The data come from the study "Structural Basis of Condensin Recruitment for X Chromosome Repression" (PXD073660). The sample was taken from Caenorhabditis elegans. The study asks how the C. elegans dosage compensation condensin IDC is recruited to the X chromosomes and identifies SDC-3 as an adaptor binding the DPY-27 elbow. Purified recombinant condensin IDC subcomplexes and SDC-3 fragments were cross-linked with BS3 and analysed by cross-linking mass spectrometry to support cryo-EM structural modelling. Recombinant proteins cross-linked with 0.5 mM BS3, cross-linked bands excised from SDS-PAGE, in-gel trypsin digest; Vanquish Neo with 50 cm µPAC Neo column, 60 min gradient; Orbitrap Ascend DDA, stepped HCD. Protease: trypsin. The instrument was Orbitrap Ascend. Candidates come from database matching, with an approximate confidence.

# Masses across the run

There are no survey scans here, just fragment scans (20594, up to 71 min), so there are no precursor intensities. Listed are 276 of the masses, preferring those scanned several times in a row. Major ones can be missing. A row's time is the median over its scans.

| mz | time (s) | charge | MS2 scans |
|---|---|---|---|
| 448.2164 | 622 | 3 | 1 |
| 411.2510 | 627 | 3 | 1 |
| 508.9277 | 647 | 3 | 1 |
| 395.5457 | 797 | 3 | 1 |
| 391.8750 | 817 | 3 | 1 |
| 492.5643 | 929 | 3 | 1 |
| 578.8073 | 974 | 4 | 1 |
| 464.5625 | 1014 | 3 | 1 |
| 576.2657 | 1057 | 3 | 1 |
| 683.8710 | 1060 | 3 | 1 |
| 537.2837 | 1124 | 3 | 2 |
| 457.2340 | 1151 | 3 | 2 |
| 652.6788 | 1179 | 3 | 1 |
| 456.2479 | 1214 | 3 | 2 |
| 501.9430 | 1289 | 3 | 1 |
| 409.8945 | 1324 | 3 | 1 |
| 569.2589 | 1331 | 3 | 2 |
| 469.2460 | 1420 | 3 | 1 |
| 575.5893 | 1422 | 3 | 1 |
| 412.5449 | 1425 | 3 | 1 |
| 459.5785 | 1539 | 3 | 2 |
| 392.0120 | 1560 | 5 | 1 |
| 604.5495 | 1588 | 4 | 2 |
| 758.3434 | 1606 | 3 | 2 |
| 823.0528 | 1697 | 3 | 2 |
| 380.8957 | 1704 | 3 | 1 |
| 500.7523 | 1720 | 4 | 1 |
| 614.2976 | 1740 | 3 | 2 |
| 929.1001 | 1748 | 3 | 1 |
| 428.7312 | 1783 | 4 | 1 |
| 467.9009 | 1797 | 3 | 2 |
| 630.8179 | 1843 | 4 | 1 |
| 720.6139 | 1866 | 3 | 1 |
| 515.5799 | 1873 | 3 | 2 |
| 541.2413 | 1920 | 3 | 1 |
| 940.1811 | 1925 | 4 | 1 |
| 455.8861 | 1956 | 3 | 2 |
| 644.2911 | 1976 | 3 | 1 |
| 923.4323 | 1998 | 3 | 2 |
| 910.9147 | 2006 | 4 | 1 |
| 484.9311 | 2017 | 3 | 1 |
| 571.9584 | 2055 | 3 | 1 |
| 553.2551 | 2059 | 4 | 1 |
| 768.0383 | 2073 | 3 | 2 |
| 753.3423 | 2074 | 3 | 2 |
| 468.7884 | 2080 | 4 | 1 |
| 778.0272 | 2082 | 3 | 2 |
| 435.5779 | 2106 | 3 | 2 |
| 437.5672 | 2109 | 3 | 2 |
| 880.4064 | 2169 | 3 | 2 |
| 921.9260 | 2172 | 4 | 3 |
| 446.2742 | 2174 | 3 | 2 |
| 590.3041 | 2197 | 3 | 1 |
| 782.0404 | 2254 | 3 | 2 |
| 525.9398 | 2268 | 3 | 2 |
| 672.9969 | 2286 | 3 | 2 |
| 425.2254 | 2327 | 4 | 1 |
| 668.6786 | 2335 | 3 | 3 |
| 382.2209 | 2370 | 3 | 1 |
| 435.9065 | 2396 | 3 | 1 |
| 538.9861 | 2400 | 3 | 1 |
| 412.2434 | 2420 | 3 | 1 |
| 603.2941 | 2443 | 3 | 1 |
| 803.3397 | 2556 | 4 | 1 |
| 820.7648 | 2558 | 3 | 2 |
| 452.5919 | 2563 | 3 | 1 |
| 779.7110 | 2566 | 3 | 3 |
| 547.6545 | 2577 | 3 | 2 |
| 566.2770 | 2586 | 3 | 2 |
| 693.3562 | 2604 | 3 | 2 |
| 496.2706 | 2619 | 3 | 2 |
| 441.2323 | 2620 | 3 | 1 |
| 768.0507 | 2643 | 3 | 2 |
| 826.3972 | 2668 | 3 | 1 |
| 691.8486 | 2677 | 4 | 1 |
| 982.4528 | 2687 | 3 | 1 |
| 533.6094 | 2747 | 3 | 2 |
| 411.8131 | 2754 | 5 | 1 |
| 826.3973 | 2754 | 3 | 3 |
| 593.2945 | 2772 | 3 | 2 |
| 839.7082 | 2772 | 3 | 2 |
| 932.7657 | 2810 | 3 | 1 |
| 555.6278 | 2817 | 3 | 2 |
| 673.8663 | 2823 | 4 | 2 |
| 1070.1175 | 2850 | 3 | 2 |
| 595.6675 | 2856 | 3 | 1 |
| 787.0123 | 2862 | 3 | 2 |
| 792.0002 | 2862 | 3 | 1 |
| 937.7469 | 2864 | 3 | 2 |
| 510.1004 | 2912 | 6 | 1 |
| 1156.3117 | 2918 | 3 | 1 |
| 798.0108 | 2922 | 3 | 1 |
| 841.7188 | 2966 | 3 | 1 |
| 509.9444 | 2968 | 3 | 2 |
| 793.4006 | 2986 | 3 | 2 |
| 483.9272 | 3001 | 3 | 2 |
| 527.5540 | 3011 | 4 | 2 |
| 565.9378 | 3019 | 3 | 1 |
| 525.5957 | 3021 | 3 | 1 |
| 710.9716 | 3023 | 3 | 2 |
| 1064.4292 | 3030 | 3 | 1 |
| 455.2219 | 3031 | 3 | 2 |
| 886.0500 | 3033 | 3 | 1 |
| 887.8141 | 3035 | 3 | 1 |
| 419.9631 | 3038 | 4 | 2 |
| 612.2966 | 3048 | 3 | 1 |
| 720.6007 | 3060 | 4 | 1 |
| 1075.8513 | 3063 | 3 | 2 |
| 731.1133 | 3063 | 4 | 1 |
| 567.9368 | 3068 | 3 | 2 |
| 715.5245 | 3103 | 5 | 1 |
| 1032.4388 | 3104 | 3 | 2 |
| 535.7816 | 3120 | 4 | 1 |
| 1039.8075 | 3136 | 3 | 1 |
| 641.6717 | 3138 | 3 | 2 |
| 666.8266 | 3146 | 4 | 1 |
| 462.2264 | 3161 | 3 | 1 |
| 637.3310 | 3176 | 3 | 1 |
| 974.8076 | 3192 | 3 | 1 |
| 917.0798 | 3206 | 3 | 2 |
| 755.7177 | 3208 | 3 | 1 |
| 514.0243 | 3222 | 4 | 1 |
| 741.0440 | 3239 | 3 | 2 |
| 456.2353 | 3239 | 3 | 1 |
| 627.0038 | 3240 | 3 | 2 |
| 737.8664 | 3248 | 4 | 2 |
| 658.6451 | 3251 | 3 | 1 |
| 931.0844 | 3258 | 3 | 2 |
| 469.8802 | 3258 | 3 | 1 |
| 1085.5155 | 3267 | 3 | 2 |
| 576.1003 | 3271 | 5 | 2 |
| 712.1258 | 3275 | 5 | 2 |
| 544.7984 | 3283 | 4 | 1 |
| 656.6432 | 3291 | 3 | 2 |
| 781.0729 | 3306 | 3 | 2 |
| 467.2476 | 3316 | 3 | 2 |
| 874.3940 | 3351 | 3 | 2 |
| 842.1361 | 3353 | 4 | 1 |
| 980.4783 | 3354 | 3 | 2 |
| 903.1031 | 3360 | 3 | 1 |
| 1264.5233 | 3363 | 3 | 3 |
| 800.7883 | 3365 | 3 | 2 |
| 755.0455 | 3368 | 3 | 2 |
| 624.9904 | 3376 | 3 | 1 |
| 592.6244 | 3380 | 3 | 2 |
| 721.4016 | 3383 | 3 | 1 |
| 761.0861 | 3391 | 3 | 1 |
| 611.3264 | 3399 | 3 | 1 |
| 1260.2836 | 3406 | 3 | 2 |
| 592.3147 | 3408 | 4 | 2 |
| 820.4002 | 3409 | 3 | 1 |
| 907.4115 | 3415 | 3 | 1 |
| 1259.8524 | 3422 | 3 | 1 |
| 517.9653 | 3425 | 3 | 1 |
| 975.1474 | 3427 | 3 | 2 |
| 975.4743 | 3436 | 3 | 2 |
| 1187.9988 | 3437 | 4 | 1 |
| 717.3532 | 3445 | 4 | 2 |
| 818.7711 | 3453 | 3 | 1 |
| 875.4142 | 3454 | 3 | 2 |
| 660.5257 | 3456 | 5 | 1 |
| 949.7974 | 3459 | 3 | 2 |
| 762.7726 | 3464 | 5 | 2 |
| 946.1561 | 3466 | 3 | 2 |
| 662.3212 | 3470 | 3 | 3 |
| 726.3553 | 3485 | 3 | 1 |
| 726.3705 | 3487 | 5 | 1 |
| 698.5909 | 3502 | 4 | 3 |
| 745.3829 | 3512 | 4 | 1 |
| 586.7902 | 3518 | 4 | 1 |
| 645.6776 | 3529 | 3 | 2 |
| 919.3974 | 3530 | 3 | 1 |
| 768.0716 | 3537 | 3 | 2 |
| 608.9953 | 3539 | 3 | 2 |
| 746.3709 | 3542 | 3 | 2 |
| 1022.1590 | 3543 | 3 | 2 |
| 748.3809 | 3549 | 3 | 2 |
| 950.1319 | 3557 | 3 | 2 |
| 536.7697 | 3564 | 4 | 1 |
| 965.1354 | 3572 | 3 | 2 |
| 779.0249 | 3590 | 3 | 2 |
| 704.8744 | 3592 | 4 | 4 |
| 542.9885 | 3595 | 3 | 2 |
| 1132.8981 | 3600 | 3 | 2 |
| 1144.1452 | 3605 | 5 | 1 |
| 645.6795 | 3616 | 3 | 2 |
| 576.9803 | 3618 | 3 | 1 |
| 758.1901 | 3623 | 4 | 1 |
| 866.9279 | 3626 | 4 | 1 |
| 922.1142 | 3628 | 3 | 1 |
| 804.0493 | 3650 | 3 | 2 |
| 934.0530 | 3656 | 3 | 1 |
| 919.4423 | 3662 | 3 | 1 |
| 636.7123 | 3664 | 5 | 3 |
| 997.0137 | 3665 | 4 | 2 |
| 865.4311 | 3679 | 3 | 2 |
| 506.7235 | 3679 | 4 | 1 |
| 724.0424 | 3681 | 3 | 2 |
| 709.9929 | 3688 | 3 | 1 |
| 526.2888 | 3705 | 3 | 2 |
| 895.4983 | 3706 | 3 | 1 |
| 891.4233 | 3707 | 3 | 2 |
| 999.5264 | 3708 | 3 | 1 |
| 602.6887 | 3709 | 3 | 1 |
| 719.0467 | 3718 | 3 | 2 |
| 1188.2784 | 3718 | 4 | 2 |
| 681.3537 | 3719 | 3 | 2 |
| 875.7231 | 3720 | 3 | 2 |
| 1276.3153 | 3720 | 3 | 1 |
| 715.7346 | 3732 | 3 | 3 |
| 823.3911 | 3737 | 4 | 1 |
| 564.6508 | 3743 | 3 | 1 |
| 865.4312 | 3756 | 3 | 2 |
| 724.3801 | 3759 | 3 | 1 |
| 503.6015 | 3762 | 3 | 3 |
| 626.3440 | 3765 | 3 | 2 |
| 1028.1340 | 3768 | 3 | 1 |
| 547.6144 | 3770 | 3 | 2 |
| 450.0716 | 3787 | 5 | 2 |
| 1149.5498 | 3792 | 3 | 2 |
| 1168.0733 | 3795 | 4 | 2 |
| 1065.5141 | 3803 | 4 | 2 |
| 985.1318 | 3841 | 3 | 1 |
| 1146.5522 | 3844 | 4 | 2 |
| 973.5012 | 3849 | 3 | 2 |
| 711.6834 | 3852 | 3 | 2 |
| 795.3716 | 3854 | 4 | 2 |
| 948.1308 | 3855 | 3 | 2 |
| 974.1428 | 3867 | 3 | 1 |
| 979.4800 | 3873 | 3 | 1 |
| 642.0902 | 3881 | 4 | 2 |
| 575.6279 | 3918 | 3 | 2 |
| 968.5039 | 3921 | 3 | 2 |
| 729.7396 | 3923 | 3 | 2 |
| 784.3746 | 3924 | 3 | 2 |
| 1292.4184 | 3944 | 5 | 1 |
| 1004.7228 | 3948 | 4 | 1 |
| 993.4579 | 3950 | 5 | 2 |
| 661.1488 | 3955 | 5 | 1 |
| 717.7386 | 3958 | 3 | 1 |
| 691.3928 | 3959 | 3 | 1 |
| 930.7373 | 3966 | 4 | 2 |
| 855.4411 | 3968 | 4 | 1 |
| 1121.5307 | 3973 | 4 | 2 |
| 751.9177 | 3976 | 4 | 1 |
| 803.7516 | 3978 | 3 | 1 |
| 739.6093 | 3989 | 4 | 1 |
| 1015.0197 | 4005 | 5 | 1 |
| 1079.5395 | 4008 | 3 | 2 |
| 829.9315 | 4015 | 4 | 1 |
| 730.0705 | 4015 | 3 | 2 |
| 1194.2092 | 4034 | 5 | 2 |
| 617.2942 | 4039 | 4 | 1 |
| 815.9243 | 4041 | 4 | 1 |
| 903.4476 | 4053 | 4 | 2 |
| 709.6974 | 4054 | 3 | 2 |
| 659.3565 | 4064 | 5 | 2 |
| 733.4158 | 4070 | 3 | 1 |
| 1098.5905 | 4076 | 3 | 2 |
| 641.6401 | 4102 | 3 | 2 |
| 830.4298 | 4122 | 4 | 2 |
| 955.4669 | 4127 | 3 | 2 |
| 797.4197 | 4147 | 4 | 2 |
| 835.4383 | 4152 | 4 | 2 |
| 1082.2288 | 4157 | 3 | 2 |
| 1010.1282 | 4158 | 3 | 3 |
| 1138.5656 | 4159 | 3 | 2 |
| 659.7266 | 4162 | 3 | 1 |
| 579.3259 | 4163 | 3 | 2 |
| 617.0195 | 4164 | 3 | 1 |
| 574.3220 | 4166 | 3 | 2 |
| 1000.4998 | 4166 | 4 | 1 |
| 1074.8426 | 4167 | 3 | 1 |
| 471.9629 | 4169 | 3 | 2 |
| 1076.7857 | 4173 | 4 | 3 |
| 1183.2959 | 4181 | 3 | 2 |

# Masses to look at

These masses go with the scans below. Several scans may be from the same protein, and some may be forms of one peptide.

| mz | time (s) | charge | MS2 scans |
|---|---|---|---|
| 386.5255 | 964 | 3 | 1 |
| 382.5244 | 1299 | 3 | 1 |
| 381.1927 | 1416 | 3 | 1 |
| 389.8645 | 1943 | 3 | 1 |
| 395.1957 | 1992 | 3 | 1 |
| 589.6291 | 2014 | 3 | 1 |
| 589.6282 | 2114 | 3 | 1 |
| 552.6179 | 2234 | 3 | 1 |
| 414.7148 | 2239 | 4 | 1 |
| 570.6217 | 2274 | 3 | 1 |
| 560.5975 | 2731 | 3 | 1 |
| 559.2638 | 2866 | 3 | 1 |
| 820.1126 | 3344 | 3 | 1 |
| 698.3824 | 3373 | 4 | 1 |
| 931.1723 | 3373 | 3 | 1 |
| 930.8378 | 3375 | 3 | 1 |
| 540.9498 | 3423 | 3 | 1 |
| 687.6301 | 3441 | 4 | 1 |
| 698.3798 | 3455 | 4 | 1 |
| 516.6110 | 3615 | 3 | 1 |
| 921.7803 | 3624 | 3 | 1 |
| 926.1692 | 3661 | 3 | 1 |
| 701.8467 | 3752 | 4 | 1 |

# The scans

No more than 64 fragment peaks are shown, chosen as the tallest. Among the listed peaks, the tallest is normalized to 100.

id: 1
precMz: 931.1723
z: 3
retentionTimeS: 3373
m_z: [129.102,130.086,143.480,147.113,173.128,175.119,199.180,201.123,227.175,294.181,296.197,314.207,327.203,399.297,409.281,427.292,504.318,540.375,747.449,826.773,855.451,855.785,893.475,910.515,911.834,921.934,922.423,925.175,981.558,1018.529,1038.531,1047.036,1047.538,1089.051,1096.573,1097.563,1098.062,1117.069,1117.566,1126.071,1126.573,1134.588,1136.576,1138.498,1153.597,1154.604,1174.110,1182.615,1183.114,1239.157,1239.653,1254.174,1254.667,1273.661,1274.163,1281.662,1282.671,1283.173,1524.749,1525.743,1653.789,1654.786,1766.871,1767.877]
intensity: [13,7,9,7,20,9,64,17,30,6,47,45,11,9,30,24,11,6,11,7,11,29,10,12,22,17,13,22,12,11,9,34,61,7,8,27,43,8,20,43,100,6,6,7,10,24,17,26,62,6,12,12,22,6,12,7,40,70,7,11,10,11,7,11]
Peak labels: none
Sequence: no confident match

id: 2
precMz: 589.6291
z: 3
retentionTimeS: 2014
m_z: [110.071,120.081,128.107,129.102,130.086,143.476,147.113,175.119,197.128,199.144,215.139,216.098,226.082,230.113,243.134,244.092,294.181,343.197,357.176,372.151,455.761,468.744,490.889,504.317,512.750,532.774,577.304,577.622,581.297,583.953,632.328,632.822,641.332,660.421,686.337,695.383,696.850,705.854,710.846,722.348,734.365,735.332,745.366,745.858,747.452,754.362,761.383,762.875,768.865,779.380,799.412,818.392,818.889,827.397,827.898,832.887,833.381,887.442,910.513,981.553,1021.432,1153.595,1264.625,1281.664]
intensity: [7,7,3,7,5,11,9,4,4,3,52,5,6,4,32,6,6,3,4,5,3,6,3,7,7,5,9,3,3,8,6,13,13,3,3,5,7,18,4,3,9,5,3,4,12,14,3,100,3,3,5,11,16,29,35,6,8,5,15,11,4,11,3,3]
Peak labels: 120.081 Imm-F, 129.102 y1-H2O, 130.086 y1-NH3, 147.113 y1, 215.139 a2, 216.098 int(EN-CO), 226.082 int(EN-H2O), 243.134 b2, 244.092 int(EN), 294.181 y2, 357.176 b3, 372.151 int(NEQ), 455.761 y7^2+, 504.317 y4, 577.304 y9^2+, 583.953 parent-NH3^3+, 632.328 y10-H2O^2+, 632.822 y10-NH3^2+, 641.332 y10^2+, 660.421 y5, 696.850 y11-H2O^2+, 705.854 y11^2+, 747.452 y6, 754.362 y12-NH3^2+, 762.875 y12^2+, 818.392 y13-H2O^2+, 818.889 y13-NH3^2+, 827.397 y13^2+, 827.898 y13^2+ isotope, 910.513 y7, 981.553 y8, 1153.595 y9, 1264.625 y10-NH3, 1281.664 y10
Sequence: LENEQD[+57.0215]AYSRPLFK (0.90)
From: Condensin complex subunit 1 (dpy-28, Q9U2M1)

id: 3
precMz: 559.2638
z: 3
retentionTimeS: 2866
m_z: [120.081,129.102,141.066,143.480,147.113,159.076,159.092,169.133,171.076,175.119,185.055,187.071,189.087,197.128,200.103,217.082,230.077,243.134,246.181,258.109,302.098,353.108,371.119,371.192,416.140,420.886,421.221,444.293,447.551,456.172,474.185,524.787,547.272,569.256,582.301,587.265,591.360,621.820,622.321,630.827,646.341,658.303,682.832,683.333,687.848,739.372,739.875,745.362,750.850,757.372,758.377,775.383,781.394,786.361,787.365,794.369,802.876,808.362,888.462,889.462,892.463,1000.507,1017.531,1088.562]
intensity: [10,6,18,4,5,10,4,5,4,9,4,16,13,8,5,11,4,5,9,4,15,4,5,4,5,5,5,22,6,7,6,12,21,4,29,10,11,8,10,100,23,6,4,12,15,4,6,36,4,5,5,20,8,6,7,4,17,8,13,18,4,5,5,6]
Peak labels: 120.081 Imm-F, 159.076 a2, 159.092 Imm-W, 175.119 y1, 187.071 b2, 230.077 int(DN), 302.098 b3, 416.140 b4, 444.293 y4, 524.787 y8^2+, 582.301 y9^2+, 591.360 y5, 621.820 y10-H2O^2+, 622.321 y10-H2O^2+ isotope, 630.827 y10^2+, 687.848 y11^2+, 745.362 y12^2+, 794.369 y13-NH3^2+, 802.876 y13^2+, 892.463 y7
Sequence: ADDNPDRDWFGVIR (0.99)
From: Condensin complex subunit 1 (dpy-28, Q9U2M1)
Probably mixed in: SEADALAQLEVGEDVK (3+, m/z 558.61): 147.113 y1, 217.082 b2, 246.181 y2, 474.185 b5, 547.272 y5, 587.265 b6, 646.341 y6, 658.303 b7, 775.383 y7, 786.361 b8, 888.462 y8

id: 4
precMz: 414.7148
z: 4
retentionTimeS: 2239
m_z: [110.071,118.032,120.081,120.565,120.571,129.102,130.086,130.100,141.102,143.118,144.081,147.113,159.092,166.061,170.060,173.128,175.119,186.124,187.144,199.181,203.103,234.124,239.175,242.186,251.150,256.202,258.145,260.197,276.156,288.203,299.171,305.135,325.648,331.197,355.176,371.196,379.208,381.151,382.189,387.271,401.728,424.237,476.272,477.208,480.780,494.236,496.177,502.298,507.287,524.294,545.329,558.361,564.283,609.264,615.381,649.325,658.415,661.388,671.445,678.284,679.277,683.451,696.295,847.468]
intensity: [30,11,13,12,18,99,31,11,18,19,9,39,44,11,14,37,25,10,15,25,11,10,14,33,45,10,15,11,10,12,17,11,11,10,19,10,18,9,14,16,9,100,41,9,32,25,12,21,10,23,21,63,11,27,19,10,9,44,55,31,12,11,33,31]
Peak labels: 110.071 Imm-H, 129.102 y1-H2O, 130.086 y1-NH3, 147.113 y1, 159.092 Imm-W, 251.150 b2, 258.145 y2-H2O, 276.156 y2, 305.135 b5^2+, 331.197 y5^2+, 379.208 b3, 381.151 int(HQD), 424.237 y6^2+, 476.272 y4, 477.208 b4-NH3, 480.780 y7^2+, 494.236 b4, 496.177 int(HQDD), 524.294 y8^2+, 609.264 b5, 661.388 y5, 678.284 b6-H2O, 696.295 b6, 847.468 y6
Sequence: IHQDDSLWK[+57.0215]SIEK (0.90)
From: Condensin complex subunit 1 (dpy-28, Q9U2M1)

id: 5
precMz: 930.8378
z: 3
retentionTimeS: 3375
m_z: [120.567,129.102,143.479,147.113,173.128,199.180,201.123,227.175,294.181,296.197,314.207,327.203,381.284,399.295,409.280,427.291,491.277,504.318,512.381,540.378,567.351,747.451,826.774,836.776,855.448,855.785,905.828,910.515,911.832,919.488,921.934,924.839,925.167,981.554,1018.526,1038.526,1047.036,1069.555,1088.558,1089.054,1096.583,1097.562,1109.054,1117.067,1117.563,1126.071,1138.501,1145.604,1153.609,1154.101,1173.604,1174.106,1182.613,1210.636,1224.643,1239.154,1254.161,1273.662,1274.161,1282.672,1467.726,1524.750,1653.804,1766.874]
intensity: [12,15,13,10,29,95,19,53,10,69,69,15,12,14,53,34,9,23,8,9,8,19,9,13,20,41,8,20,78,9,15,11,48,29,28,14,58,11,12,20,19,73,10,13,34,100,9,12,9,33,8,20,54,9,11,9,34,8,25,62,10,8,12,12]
Peak labels: 129.102 y1-H2O, 147.113 y1, 173.128 int(IS-CO), 199.180 a2, 201.123 int(IS), 227.175 b2, 294.181 y2, 296.197 b3-H2O, 314.207 b3, 327.203 int(PTK), 399.295 a4, 409.280 b4-H2O, 427.291 b4, 491.277 y8^2+, 504.318 y4, 512.381 a5, 540.378 b5, 747.451 y6, 855.448 y22^3+, 855.785 y22^3+ isotope, 910.515 y7, 924.839 parent-H2O^3+, 925.167 parent-NH3^3+, 981.554 y8, 1038.526 y17-NH3^2+, 1047.036 y17^2+, 1088.558 y18-H2O^2+, 1089.054 y18-NH3^2+, 1096.583 y9, 1097.562 y18^2+, 1117.067 y19-H2O^2+, 1117.563 y19-NH3^2+, 1126.071 y19^2+, 1173.604 y20-H2O^2+, 1174.106 y20-NH3^2+, 1182.613 y20^2+, 1224.643 y10, 1239.154 y21^2+, 1273.662 y22-H2O^2+, 1274.161 y22-NH3^2+, 1282.672 y22^2+, 1467.726 y12, 1766.874 y14
Sequence: IISILGTPTKLE[+57.0215]NEQDAYSRPLFK (0.40); else IISILGTPTKLENE[+57.0215]QDAYSRPLFK (0.30); else none of these (0.30)
From: Condensin complex subunit 1 (dpy-28, Q9U2M1), if the peptide is right

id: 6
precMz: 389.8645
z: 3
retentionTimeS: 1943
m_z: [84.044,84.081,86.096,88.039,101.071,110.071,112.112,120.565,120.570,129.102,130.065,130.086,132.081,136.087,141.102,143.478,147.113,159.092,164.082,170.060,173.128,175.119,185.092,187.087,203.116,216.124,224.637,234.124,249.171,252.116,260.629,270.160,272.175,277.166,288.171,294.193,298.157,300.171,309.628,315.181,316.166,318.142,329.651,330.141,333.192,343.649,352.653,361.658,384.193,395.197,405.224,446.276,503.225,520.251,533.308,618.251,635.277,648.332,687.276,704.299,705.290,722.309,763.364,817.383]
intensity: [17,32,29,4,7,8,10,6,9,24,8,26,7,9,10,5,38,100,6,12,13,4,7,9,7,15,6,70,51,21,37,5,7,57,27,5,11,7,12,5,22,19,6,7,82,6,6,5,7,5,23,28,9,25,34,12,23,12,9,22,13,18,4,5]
Peak labels: 84.044 Imm-Q-NH3, 84.081 Imm-K-NH3, 86.096 Imm-L/I, 88.039 Imm-D, 101.071 Imm-Q, 110.071 Imm-H, 112.112 a1, 129.102 y1-H2O, 130.086 y1-NH3, 147.113 y1, 159.092 Imm-W, 203.116 b3^2+, 249.171 a2, 252.116 b4-NH3^2+, 260.629 b4^2+, 272.175 int(LW-CO), 277.166 b2, 300.171 int(LW), 309.628 b5-NH3^2+, 315.181 y2-H2O, 316.166 y2-NH3, 318.142 b5^2+, 333.192 y2, 352.653 b6-H2O^2+, 361.658 b6^2+, 384.193 parent-NH3^3+, 405.224 b3, 446.276 y3, 503.225 b4-NH3, 520.251 b4, 533.308 y4, 618.251 b5-NH3, 635.277 b5, 648.332 y5, 704.299 b6-H2O, 705.290 b6-NH3, 722.309 b6, 763.364 y6, 817.383 b7-H2O
Sequence: [+26.0157]-IHQDDSLWK (0.85); else none of these (0.15)
From: Condensin complex subunit 1 (dpy-28, Q9U2M1)

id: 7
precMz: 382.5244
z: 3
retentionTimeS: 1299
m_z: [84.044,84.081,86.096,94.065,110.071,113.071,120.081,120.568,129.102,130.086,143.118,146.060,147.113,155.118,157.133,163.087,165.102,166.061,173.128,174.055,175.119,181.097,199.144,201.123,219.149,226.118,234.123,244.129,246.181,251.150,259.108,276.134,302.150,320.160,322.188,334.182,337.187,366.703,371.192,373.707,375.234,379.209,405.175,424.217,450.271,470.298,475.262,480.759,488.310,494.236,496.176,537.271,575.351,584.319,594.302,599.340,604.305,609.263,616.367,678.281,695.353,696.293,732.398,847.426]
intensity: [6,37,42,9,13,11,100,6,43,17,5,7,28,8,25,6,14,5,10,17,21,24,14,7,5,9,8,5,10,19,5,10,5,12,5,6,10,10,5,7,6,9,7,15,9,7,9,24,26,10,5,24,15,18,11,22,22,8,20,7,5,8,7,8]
Against scan 4, this peptide measures about 510.28 Da lighter. Recurring here: scan 4's b2, b3, b4, b5, b6 and y1. Shifted by that mass: that scan's y6 to 337.187 (y2 here).
Peak labels: 84.044 Imm-Q-NH3, 84.081 Imm-K-NH3, 86.096 Imm-L/I, 110.071 Imm-H, 129.102 y1-H2O, 130.086 y1-NH3, 147.113 y1, 251.150 b2, 320.160 y2-NH3, 337.187 y2, 379.209 b3, 450.271 y3, 494.236 b4, 496.176 int(HQDD), 609.263 b5, 678.281 b6-H2O, 696.293 b6
Sequence: IHQDDSLW[+3.9949]K (0.90)
From: Condensin complex subunit 1 (dpy-28, Q9U2M1)

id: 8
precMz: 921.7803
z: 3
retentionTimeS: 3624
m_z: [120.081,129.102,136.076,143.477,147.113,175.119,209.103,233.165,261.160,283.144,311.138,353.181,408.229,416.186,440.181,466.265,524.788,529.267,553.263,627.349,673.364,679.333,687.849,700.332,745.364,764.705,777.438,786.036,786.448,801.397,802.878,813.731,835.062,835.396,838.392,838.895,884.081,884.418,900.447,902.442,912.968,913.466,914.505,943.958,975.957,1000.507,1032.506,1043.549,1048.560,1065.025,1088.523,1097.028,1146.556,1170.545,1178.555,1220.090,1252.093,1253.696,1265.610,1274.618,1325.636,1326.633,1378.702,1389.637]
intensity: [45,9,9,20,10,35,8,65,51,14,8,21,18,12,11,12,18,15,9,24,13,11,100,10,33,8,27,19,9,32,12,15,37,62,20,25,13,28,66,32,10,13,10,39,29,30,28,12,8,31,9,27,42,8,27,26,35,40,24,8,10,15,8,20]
Relative to scan 3, this peptide measures about 1087.55 Da heavier. Recurring here: that scan's y1, y8^2+, y11^2+, y12^2+ and y13^2+. Shifted by that mass: that scan's b2 to 1274.618 (b10 here), b3 to 1389.637 (b11 here).
Peak labels: 120.081 Imm-F, 136.076 Imm-Y, 175.119 y1, 233.165 a2, 261.160 b2, 283.144 int(FY-CO), 311.138 int(FY), 408.229 b3, 440.181 int(FYE), 524.788 y8^2+, 553.263 int(FYEI), 679.333 y11-NH3^2+, 687.849 y11^2+, 700.332 b5, 745.364 y12^2+, 777.438 y6, 786.036 y19^3+, 802.878 y13^2+, 835.062 y20^3+, 835.396 y20^3+ isotope, 838.392 y14^2+, 838.895 y14^2+ isotope, 884.081 y21^3+, 884.418 y21^3+ isotope, 900.447 parent-CH4SO^3+, 902.442 y15^2+, 943.958 y16-CH4SO^2+, 975.957 y16^2+, 1000.507 y17-CH4SO^2+, 1032.506 y17^2+, 1048.560 y8, 1065.025 y18-CH4SO^2+, 1088.523 y18-NH3^2+, 1097.028 y18^2+, 1146.556 y9-NH3, 1178.555 y19^2+, 1220.090 y20-CH4SO^2+, 1252.093 y20^2+, 1274.618 b10, 1325.636 y21^2+, 1389.637 b11
Sequence: LFFYEIM[+15.9949]KADDNPDRDWFGVIR (0.99)
From: Condensin complex subunit 1 (dpy-28, Q9U2M1)

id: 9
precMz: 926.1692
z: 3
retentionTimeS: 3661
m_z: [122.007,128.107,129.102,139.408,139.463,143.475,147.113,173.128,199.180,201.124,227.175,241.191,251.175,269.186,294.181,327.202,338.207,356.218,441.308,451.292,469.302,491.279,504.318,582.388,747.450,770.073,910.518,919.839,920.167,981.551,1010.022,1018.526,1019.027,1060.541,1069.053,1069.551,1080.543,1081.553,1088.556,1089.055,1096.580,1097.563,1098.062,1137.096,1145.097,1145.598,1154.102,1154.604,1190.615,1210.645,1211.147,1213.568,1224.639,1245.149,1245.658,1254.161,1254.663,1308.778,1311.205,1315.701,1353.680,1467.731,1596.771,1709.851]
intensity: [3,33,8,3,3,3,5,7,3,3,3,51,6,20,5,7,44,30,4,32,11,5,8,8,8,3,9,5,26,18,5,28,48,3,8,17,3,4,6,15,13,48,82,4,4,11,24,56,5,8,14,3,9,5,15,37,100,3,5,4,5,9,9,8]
Peak labels: none
Sequence: no reliable match

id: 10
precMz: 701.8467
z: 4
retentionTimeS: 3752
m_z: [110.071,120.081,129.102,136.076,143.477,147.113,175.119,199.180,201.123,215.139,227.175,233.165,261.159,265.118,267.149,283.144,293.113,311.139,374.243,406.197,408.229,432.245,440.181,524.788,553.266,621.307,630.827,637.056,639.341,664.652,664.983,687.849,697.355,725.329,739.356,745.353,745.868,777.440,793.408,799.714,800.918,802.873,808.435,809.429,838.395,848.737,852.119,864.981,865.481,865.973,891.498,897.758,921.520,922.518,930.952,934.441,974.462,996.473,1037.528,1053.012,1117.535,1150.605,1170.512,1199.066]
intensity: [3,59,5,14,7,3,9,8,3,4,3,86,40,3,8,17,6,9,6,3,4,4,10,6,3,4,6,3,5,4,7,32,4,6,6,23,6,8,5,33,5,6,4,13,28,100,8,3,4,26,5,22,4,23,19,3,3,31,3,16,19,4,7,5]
Against scan 8, the neutral mass is about 41.04 Da heavier. Recurring here: scan 8's b2, b3, y1, y6, y8^2+, y11^2+, y13^2+ and y14^2+. Moved by the same mass, divided by the ion's charge: that scan's y16^2+ to 996.473, y17^2+ to 1053.012, y18^2+ to 1117.535, y19^2+ to 1199.066, y19^3+ to 799.714.
Peak labels: 120.081 Imm-F, 136.076 Imm-Y, 175.119 y1, 233.165 a2, 261.159 b2, 265.118 int(YE-CO), 283.144 int(FY-CO), 293.113 int(YE), 311.139 int(FY), 406.197 int(YEI), 408.229 b3, 440.181 int(FYE), 524.788 y8^2+, 553.266 int(FYEI), 630.827 y10^2+, 664.652 y16^3+, 664.983 y16^3+ isotope, 687.849 y11^2+, 777.440 y6, 799.714 y19^3+, 802.873 y13^2+, 838.395 y14^2+, 848.737 y20^3+, 897.758 y21^3+, 930.952 y15^2+, 996.473 y16^2+, 1053.012 y17^2+, 1117.535 y18^2+, 1199.066 y19^2+
Sequence: LFFYEIMK[+57.0215]ADDNPDRDWFGVIR (0.90)
From: Condensin complex subunit 1 (dpy-28, Q9U2M1)

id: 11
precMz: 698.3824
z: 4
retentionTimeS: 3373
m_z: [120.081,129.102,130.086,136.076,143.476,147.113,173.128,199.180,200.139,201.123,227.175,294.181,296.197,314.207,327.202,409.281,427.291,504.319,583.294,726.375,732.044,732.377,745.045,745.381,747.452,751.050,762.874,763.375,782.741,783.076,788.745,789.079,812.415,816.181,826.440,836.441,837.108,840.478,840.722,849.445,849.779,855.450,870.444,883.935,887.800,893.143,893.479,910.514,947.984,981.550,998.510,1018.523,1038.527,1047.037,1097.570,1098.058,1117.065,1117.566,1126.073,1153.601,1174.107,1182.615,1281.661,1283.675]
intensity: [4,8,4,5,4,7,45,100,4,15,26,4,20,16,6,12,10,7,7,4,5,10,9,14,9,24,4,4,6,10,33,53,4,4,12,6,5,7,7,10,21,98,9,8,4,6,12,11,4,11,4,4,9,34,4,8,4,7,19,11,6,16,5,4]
Compared with scan 2, the neutral mass is about 1023.64 Da heavier. Shared peaks include that scan's y2, y4, y6, y7, y8, y9, y10 and y12^2+.
Peak labels: 120.081 Imm-F, 129.102 y1-H2O, 130.086 y1-NH3, 136.076 Imm-Y, 147.113 y1, 173.128 int(IS-CO), 199.180 a2, 201.123 int(IS), 227.175 b2, 294.181 y2, 296.197 b3-H2O, 314.207 b3, 327.202 int(PTK), 409.281 b4-H2O, 427.291 b4, 504.319 y4, 732.044 y18^3+, 732.377 y18^3+ isotope, 747.452 y6, 751.050 y19^3+, 762.874 y12^2+, 763.375 y12^2+ isotope, 788.745 y20^3+, 789.079 y20^3+ isotope, 826.440 y21^3+, 855.450 y22^3+, 883.935 y14^2+, 893.143 y23^3+, 893.479 y23^3+ isotope, 910.514 y7, 947.984 y15^2+, 981.550 y8, 998.510 y16^2+, 1038.527 y17-NH3^2+, 1047.037 y17^2+, 1097.570 y18^2+, 1117.065 y19-H2O^2+, 1117.566 y19-NH3^2+, 1126.073 y19^2+, 1153.601 y9, 1174.107 y20-NH3^2+, 1182.615 y20^2+, 1281.661 y10
Sequence: IISILGTPTKLENEQD[+57.0215]AYSRPLFK (0.90)
From: Condensin complex subunit 1 (dpy-28, Q9U2M1)

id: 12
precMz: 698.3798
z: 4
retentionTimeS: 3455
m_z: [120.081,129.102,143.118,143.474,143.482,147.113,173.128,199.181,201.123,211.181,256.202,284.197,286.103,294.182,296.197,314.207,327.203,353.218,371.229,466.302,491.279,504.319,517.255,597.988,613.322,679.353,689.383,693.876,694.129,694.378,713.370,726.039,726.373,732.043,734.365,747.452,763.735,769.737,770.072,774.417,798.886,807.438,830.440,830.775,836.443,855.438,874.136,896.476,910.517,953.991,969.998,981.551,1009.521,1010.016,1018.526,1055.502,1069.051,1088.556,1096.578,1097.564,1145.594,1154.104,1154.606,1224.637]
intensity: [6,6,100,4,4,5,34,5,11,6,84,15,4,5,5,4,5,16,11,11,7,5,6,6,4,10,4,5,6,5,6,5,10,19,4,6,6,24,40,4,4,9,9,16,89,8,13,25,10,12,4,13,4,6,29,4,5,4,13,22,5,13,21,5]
Same precursor as scan 11. A modification may sit on another residue here, which would move the fragments between the two sites. Recurring here: that scan's y1, y2, y4, y6, y7 and y8.
Peak labels: 120.081 Imm-F, 129.102 y1-H2O, 143.118 a1, 147.113 y1, 173.128 int(IS-CO), 201.123 int(IS), 256.202 a2, 284.197 b2, 294.182 y2, 296.197 int(ISI-H2O), 314.207 int(ISI), 327.203 int(PTK), 353.218 b3-H2O, 371.229 b3, 466.302 b4-H2O, 491.279 y8^2+, 504.319 y4, 613.322 y15^3+, 679.353 y17^3+, 693.876 parent-H2O^4+, 694.129 parent-NH3^4+, 694.378 parent-NH3^4+ isotope, 732.043 y19^3+, 734.365 y12^2+, 747.452 y6, 769.737 y20^3+, 770.072 y20^3+ isotope, 798.886 y13^2+, 807.438 y21^3+, 836.443 y22^3+, 874.136 y23^3+, 896.476 b16-H2O^2+, 910.517 y7, 969.998 y16^2+, 981.551 y8, 1009.521 y17-H2O^2+, 1010.016 y17-NH3^2+, 1018.526 y17^2+, 1069.051 y18^2+, 1088.556 y19-H2O^2+, 1096.578 y9, 1097.564 y19^2+, 1145.594 y20-NH3^2+, 1154.104 y20^2+, 1154.606 y20^2+ isotope, 1224.637 y10
Sequence: [+57.0215]-IISILGTPTKLENEQDAYSRPLFK (0.70); else none of these (0.30)
From: Condensin complex subunit 1 (dpy-28, Q9U2M1), if the peptide is right

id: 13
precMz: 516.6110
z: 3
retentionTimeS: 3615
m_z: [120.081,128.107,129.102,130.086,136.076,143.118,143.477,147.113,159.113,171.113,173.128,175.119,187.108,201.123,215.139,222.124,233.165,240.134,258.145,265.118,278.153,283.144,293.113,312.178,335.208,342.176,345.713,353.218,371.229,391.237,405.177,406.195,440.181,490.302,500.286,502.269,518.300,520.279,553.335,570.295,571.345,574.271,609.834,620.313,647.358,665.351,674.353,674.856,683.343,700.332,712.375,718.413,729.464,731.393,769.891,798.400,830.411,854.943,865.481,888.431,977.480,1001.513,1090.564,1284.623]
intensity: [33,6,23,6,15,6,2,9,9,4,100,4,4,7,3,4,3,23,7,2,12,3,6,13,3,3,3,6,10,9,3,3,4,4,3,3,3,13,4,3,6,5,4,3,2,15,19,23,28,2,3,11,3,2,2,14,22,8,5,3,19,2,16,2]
Peak labels: 120.081 Imm-F, 129.102 y1-H2O, 130.086 y1-NH3, 136.076 Imm-Y, 147.113 y1, 173.128 a2, 201.123 b2, 240.134 int(EK-H2O), 258.145 int(EK), 265.118 int(YE-CO), 278.153 y2, 293.113 int(YE), 342.176 y5^2+, 353.218 int(IEK-H2O), 371.229 int(IEK), 391.237 y3, 406.195 int(YEI), 440.181 int(FYE), 502.269 y4-H2O, 518.300 int(EKLF), 520.279 y4, 553.335 b5-H2O, 570.295 b9-H2O^2+, 571.345 b5, 609.834 y9^2+, 665.351 y10-H2O^2+, 674.353 y10^2+, 674.856 y10^2+ isotope, 683.343 y5, 718.413 b6, 830.411 y6, 865.481 b7, 977.480 y7, 1090.564 y8
Sequence: SIEKLFFYEIMK (0.99)
From: Condensin complex subunit 1 (dpy-28, Q9U2M1)

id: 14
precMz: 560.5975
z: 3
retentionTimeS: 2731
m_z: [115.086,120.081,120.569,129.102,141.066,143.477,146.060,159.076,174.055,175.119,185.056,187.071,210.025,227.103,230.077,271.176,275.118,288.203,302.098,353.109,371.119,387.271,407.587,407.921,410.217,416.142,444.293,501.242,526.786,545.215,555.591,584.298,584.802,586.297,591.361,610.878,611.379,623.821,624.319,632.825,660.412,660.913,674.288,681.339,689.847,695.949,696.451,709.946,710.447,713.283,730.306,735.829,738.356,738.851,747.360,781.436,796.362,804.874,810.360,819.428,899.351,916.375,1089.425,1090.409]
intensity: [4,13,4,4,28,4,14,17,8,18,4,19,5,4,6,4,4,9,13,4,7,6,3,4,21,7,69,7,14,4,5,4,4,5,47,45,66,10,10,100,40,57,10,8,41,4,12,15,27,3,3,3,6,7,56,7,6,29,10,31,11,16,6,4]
Against scan 3, the neutral mass is about 4.00 Da heavier. Recurring here: scan 3's b2, b3, b4, y1, y4 and y5. Shifted by that mass, divided by the ion's charge: that scan's y8^2+ to 526.786, y9^2+ to 584.298, y10^2+ to 632.825, y11^2+ to 689.847, y12^2+ to 747.360.
Peak labels: 120.081 Imm-F, 159.076 a2, 175.119 y1, 187.071 b2, 230.077 int(DN), 271.176 y2-NH3, 288.203 y2, 302.098 b3, 387.271 y3, 416.142 b4, 444.293 y4, 526.786 y8^2+, 545.215 b9^2+, 584.298 y9^2+, 584.802 y9^2+ isotope, 591.361 y5, 623.821 y10-H2O^2+, 624.319 y10-H2O^2+ isotope, 632.825 y10^2+, 674.288 int(PDRDW[+3.9949]), 681.339 y11-NH3^2+, 689.847 y11^2+, 738.356 y12-H2O^2+, 738.851 y12-NH3^2+, 747.360 y12^2+, 781.436 y6, 796.362 y13-NH3^2+, 804.874 y13^2+, 899.351 b8, 1089.425 b9
Sequence: ADDNPDRDW[+3.9949]FGVIR (0.90)
From: Condensin complex subunit 1 (dpy-28, Q9U2M1)

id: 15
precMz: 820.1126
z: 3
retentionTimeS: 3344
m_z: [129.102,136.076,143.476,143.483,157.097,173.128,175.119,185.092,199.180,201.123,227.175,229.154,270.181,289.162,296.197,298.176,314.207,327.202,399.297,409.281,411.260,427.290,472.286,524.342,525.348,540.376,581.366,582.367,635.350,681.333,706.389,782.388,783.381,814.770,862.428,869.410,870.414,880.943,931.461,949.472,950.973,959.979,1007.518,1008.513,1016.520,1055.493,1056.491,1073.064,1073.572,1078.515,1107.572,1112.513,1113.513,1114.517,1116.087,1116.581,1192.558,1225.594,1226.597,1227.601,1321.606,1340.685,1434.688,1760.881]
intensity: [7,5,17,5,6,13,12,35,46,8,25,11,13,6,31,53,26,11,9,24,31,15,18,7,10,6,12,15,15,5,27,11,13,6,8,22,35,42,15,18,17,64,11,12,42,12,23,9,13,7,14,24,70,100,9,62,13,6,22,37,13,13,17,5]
Compared with scan 11, this peptide measures about 332.18 Da lighter. The peaks in common include that scan's b2, b3 and b4. Moved by the same mass, divided by the ion's charge: scan 11's y10 to 949.472 (y8 here), y17^2+ to 880.943 (y15^2+ here), y18^2+ to 931.461 (y16^2+ here), y19^2+ to 959.979 (y17^2+ here), y20^2+ to 1016.520 (y18^2+ here).
Peak labels: 136.076 Imm-Y, 173.128 int(IS-CO), 199.180 a2, 201.123 int(IS), 227.175 b2, 229.154 y2, 296.197 b3-H2O, 314.207 b3, 327.202 int(PTK), 399.297 a4, 409.281 b4-H2O, 427.290 b4, 472.286 y4, 540.376 b5, 635.350 y5, 706.389 y6, 880.943 y15^2+, 931.461 y16^2+, 949.472 y8, 950.973 y17-H2O^2+, 959.979 y17^2+, 1007.518 y18-H2O^2+, 1016.520 y18^2+, 1073.064 y19^2+, 1073.572 y19^2+ isotope, 1078.515 y9, 1107.572 y20-H2O^2+, 1116.581 y20^2+, 1192.558 y10, 1321.606 y11, 1434.688 y12, 1760.881 y15
Sequence: IISILGTPTKLENEQDAYSRPL (0.99)
From: Condensin complex subunit 1 (dpy-28, Q9U2M1)

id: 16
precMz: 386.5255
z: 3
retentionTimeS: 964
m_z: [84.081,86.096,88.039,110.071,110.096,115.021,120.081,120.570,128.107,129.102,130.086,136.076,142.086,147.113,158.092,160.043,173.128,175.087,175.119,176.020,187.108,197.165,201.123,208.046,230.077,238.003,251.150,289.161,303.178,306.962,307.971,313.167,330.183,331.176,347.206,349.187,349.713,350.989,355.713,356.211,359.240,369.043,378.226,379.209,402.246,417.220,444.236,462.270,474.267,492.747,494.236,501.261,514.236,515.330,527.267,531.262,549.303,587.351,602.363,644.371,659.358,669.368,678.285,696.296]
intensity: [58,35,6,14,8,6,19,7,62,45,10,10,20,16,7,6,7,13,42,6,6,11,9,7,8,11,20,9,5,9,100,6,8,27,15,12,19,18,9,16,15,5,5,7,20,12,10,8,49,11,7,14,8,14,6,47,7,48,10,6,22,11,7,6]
Peak labels: 84.081 Imm-K-NH3, 86.096 Imm-L/I, 88.039 Imm-D, 110.071 Imm-H, 129.102 y1-H2O, 130.086 y1-NH3, 147.113 y1, 251.150 b2, 331.176 y2-H2O, 349.187 y2, 379.209 b3, 462.270 y3, 494.236 b4, 549.303 y4, 678.285 b6-H2O, 696.296 b6
Sequence: IHQDDSLW[+15.9949]K (0.40); else none of these (0.60)
From: Condensin complex subunit 1 (dpy-28, Q9U2M1), if the peptide is right

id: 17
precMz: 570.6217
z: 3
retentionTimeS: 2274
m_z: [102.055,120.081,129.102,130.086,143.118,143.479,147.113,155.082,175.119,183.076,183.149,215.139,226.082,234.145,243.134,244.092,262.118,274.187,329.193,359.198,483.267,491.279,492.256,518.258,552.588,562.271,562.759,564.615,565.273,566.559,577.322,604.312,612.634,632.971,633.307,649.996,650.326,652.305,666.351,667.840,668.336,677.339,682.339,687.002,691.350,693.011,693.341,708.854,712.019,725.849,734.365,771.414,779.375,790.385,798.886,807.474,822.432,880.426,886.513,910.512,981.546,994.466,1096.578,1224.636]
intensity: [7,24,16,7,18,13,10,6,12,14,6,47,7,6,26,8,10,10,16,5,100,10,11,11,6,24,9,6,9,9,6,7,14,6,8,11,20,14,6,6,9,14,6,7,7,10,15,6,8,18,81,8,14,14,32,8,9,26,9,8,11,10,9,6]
Against scan 2, the neutral mass is about 57.02 Da lighter. The peaks in common include scan 2's b2, y1, y7 and y8. Moved by the same mass, divided by the ion's charge: that scan's y9 to 1096.578, y10 to 1224.636, y11^2+ to 677.339, y12^2+ to 734.365, y13^2+ to 798.886.
Peak labels: 102.055 Imm-E, 120.081 Imm-F, 129.102 y1-H2O, 130.086 y1-NH3, 147.113 y1, 215.139 a2, 243.134 b2, 491.279 y8^2+, 564.615 parent-H2O^3+, 604.312 y10-NH3^2+, 652.305 b11^2+, 668.336 y11-H2O^2+, 677.339 y11^2+, 725.849 y12-NH3^2+, 734.365 y12^2+, 798.886 y13^2+, 910.512 y7, 981.546 y8, 1096.578 y9, 1224.636 y10
Sequence: LENEQDAYSRPLFK (0.99)
From: Condensin complex subunit 1 (dpy-28, Q9U2M1)

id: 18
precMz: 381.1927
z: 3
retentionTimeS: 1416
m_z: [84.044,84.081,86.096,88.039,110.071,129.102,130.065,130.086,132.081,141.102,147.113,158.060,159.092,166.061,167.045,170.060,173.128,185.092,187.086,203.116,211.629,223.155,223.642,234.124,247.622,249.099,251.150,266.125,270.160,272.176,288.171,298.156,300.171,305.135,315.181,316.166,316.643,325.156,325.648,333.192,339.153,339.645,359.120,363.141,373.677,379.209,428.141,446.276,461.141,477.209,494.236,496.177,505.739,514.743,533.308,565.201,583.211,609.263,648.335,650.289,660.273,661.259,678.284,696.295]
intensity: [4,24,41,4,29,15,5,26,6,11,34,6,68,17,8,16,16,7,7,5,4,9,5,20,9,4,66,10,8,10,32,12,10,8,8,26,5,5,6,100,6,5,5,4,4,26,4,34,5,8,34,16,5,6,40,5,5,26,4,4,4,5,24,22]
Relative to scan 7, this peptide measures about 4.00 Da lighter. Recurring here: scan 7's b2, b3, b4, b5, b6 and y1. Moved by the same mass: scan 7's y2 to 333.192, y3 to 446.276.
Peak labels: 84.044 Imm-Q-NH3, 84.081 Imm-K-NH3, 86.096 Imm-L/I, 88.039 Imm-D, 110.071 Imm-H, 129.102 y1-H2O, 130.086 y1-NH3, 147.113 y1, 159.092 Imm-W, 223.155 a2, 223.642 y3^2+, 247.622 b4^2+, 251.150 b2, 266.125 int(HQ), 272.176 int(LW-CO), 300.171 int(LW), 305.135 b5^2+, 315.181 y2-H2O, 316.166 y2-NH3, 333.192 y2, 339.645 b6-H2O^2+, 359.120 int(QDD), 379.209 b3, 446.276 y3, 477.209 b4-NH3, 494.236 b4, 496.177 int(HQDD), 505.739 y8-H2O^2+, 514.743 y8^2+, 533.308 y4, 609.263 b5, 648.335 y5, 678.284 b6-H2O, 696.295 b6
Sequence: IHQDDSLWK (0.99)
From: Condensin complex subunit 1 (dpy-28, Q9U2M1)

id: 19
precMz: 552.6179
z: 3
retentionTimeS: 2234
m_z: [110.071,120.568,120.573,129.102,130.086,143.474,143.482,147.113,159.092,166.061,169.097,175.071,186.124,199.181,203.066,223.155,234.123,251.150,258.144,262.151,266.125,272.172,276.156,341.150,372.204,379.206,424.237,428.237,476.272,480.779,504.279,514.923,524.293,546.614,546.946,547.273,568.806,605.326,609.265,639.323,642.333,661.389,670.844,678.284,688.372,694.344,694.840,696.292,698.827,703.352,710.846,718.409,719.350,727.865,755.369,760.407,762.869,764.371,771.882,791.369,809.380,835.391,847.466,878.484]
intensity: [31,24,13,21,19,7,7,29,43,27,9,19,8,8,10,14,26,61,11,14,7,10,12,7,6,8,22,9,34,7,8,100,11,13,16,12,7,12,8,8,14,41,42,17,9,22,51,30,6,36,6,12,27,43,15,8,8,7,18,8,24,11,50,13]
The same neutral mass as scan 4, at another charge and at about the same time. Recurring here: that scan's y1, y2, y4, y5, y6, y6^2+, y7^2+ and y8^2+.
Peak labels: 110.071 Imm-H, 129.102 y1-H2O, 130.086 y1-NH3, 147.113 y1, 159.092 Imm-W, 175.071 int(DS-CO), 203.066 int(DS), 223.155 a2, 251.150 b2, 258.144 y2-H2O, 266.125 int(HQ), 276.156 y2, 372.204 int(WK[+57.0215]), 379.206 b3, 424.237 y6^2+, 476.272 y4, 480.779 y7^2+, 514.923 y12^3+, 524.293 y8^2+, 546.614 parent-H2O^3+, 546.946 parent-NH3^3+, 609.265 b5, 639.323 y10^2+, 661.389 y5, 678.284 b6-H2O, 694.344 y11-H2O^2+, 694.840 y11-NH3^2+, 696.292 b6, 703.352 y11^2+, 755.369 b12^2+, 762.869 y12-H2O^2+, 771.882 y12^2+, 791.369 b7-H2O, 809.380 b7, 847.466 y6
Sequence: IHQDDSLWK[+57.0215]SIEK (0.90)
From: Condensin complex subunit 1 (dpy-28, Q9U2M1)

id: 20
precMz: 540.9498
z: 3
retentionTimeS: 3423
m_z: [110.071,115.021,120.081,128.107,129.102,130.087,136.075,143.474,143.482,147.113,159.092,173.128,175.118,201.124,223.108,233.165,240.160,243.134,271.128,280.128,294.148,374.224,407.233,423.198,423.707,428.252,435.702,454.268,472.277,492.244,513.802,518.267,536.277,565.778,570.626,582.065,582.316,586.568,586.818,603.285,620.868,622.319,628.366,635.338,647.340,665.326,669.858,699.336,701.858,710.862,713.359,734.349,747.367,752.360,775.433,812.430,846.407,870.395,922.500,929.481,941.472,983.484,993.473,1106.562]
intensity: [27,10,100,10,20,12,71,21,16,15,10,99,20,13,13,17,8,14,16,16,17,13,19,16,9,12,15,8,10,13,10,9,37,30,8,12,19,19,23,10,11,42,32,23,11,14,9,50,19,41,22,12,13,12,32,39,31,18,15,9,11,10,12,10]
Relative to scan 13, the neutral mass is about 73.02 Da heavier. Shared peaks include scan 13's b2 and y1. Shifted by that mass, divided by the ion's charge: scan 13's y10^2+ to 710.862.
Peak labels: 120.081 Imm-F, 129.102 y1-H2O, 130.087 y1-NH3, 136.075 Imm-Y, 147.113 y1, 173.128 a2, 201.124 b2, 243.134 int(IE), 294.148 y2, 407.233 y3, 423.707 y6^2+, 428.252 int(IEK[+57.0215]), 472.277 y4-CH4SO, 518.267 y4-H2O, 536.277 y4, 628.366 b5, 635.338 y5-CH4SO, 699.336 y5, 701.858 y10-H2O^2+, 710.862 y10^2+, 775.433 b6, 846.407 y6, 922.500 b7, 929.481 y7-CH4SO, 993.473 y7, 1106.562 y8
Sequence: SIEK[+57.0215]LFFYEIM[+15.9949]K (0.55); else SIE[+57.0215]KLFFYEIM[+15.9949]K (0.20); else none of these (0.25)
From: Condensin complex subunit 1 (dpy-28, Q9U2M1), if the peptide is right

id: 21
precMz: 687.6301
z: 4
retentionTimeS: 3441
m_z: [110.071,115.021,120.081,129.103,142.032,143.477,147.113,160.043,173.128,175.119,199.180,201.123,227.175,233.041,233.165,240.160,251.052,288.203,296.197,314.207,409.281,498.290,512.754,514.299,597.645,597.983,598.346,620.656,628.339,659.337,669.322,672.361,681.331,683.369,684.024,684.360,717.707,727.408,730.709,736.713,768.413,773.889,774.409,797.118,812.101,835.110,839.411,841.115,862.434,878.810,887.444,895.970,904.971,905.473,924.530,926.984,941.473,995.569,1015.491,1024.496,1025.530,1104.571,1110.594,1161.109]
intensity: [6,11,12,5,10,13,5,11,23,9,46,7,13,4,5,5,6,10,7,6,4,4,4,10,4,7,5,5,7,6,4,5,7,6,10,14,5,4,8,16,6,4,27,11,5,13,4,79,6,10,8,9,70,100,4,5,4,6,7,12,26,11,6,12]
Against scan 11, the neutral mass is about 43.01 Da lighter. Shared peaks include that scan's b2, b3 and y1. Moved by the same mass, divided by the ion's charge: that scan's y9 to 1110.594, y14^2+ to 862.434, y17^2+ to 1025.530, y18^3+ to 717.707, y19^2+ to 1104.571.
Peak labels: 120.081 Imm-F, 129.103 y1-H2O, 147.113 y1, 173.128 int(IS-CO), 199.180 a2, 201.123 int(IS), 227.175 b2, 296.197 b3-H2O, 314.207 b3, 409.281 b4-H2O, 498.290 y8^2+, 683.369 parent-NH3^4+, 684.024 y17^3+, 684.360 y17^3+ isotope, 717.707 y18^3+, 736.713 y19^3+, 774.409 y20^3+, 812.101 y21^3+, 841.115 y22^3+, 862.434 y14^2+, 878.810 y23^3+, 924.530 y7, 995.569 y8, 1025.530 y17^2+, 1104.571 y19^2+, 1110.594 y9, 1161.109 y20^2+
Sequence: IISILGTPTKLENEQDAYSR[+14.0157]PLFK (0.80); else none of these (0.20)
From: Condensin complex subunit 1 (dpy-28, Q9U2M1), if the peptide is right

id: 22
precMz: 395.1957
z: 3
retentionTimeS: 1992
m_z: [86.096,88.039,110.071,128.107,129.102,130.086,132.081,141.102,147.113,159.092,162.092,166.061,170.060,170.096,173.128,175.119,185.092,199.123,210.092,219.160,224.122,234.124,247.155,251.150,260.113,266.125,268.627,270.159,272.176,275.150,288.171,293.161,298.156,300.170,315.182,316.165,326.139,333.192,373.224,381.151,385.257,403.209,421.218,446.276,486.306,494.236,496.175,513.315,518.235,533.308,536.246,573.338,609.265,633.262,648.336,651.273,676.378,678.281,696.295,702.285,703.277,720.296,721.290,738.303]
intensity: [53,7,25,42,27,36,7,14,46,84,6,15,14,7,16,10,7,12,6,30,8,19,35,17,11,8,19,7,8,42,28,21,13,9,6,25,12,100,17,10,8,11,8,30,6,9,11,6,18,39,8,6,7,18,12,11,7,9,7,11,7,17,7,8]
Relative to scan 18, this peptide measures about 42.01 Da heavier. Shared peaks include scan 18's y1, y2, y3, y4 and y5. Moved by the same mass, divided by the ion's charge: that scan's b2 to 293.161, b3 to 421.218, b4 to 536.246, b4^2+ to 268.627, b5 to 651.273.
Peak labels: 86.096 Imm-L/I, 88.039 Imm-D, 110.071 Imm-H, 128.107 a1, 129.102 y1-H2O, 130.086 y1-NH3, 147.113 y1, 159.092 Imm-W, 260.113 b4-NH3^2+, 266.125 int(HQ), 268.627 b4^2+, 272.176 int(LW-CO), 275.150 b2-H2O, 293.161 b2, 300.170 int(LW), 315.182 y2-H2O, 316.165 y2-NH3, 326.139 b5^2+, 333.192 y2, 381.151 int(HQD), 403.209 b3-H2O, 421.218 b3, 446.276 y3, 496.175 int(HQDD), 518.235 b4-H2O, 533.308 y4, 536.246 b4, 633.262 b5-H2O, 648.336 y5, 651.273 b5, 720.296 b6-H2O, 738.303 b6
Sequence: [+42.0106]-IHQDDSLWK (0.65); else none of these (0.35)
From: Condensin complex subunit 1 (dpy-28, Q9U2M1), if the peptide is right

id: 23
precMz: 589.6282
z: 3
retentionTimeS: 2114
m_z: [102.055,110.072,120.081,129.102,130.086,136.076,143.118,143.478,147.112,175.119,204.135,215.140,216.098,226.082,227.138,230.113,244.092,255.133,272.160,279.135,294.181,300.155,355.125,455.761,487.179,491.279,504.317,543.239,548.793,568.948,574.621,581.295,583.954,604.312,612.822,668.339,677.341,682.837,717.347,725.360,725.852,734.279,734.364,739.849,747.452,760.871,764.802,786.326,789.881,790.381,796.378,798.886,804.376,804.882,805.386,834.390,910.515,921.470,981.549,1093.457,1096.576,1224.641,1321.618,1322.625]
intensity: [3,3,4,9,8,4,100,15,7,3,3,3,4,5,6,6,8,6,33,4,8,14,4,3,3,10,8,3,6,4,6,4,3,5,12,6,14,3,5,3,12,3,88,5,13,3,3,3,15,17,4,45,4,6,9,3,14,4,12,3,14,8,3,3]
Same precursor as scan 2, but 2 min later. A modification may sit on another residue here, which would move the fragments between the two sites. The peaks in common include that scan's y1, y2, y4, y6, y7, y7^2+ and y8.
Peak labels: 102.055 Imm-E, 120.081 Imm-F, 129.102 y1-H2O, 130.086 y1-NH3, 136.076 Imm-Y, 143.118 a1, 147.112 y1, 204.135 y3^2+, 216.098 int(EN-CO), 226.082 int(EN-H2O), 244.092 int(EN), 272.160 a2, 294.181 y2, 300.155 b2, 455.761 y7^2+, 487.179 int(NEQD), 491.279 y8^2+, 504.317 y4, 543.239 b4, 548.793 y9^2+, 583.954 parent-NH3^3+, 604.312 y10-NH3^2+, 612.822 y10^2+, 668.339 y11-H2O^2+, 677.341 y11^2+, 725.360 y12-H2O^2+, 725.852 y12-NH3^2+, 734.364 y12^2+, 747.452 y6, 786.326 b6, 789.881 y13-H2O^2+, 790.381 y13-H2O^2+ isotope, 798.886 y13^2+, 910.515 y7, 981.549 y8, 1096.576 y9, 1224.641 y10
Sequence: [+57.0215]-LENEQDAYSRPLFK (0.75); else none of these (0.25)
From: Condensin complex subunit 1 (dpy-28, Q9U2M1), if the peptide is right

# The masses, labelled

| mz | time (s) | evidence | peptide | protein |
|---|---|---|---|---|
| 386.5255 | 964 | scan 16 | IHQDDSLW[+15.9949]K (only a guess) | dpy-28, if the peptide is right |
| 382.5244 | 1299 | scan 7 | IHQDDSLW[+3.9949]K | dpy-28 |
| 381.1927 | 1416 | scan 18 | IHQDDSLWK | dpy-28 |
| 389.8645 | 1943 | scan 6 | [+26.0157]-IHQDDSLWK | dpy-28 |
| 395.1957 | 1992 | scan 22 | [+42.0106]-IHQDDSLWK (uncertain) | dpy-28, if the peptide is right |
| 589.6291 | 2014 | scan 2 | LENEQD[+57.0215]AYSRPLFK | dpy-28 |
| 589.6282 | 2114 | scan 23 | [+57.0215]-LENEQDAYSRPLFK (uncertain) | dpy-28, if the peptide is right |
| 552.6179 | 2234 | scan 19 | IHQDDSLWK[+57.0215]SIEK | dpy-28 |
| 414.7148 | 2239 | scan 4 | IHQDDSLWK[+57.0215]SIEK | dpy-28 |
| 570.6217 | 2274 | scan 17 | LENEQDAYSRPLFK | dpy-28 |
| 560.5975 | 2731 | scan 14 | ADDNPDRDW[+3.9949]FGVIR | dpy-28 |
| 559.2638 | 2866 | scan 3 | ADDNPDRDWFGVIR | dpy-28 |
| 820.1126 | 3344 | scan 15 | IISILGTPTKLENEQDAYSRPL | dpy-28 |
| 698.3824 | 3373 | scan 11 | IISILGTPTKLENEQD[+57.0215]AYSRPLFK | dpy-28 |
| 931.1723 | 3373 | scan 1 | unknown | - |
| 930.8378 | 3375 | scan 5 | IISILGTPTKLE[+57.0215]NEQDAYSRPLFK (only a guess) | dpy-28, if the peptide is right |
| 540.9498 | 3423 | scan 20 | SIEK[+57.0215]LFFYEIM[+15.9949]K (uncertain) | dpy-28, if the peptide is right |
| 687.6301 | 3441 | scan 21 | IISILGTPTKLENEQDAYSR[+14.0157]PLFK (uncertain) | dpy-28, if the peptide is right |
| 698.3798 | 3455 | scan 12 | [+57.0215]-IISILGTPTKLENEQDAYSRPLFK (uncertain) | dpy-28, if the peptide is right |
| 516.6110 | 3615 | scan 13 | SIEKLFFYEIMK | dpy-28 |
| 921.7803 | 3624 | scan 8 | LFFYEIM[+15.9949]KADDNPDRDWFGVIR | dpy-28 |
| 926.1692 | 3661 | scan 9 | unknown | - |
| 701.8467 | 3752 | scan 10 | LFFYEIMK[+57.0215]ADDNPDRDWFGVIR | dpy-28 |

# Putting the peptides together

- Scans 2, 3, 4, 6, 7, 8, 10, 11, 13, 14, 15, 17, 18 and 19: 8 peptides of Condensin complex subunit 1 (dpy-28, Q9U2M1). These scans cover residues 895-953 of its 1499 residues. Scans 5, 12, 16, 20, 21, 22 and 23 may belong here too.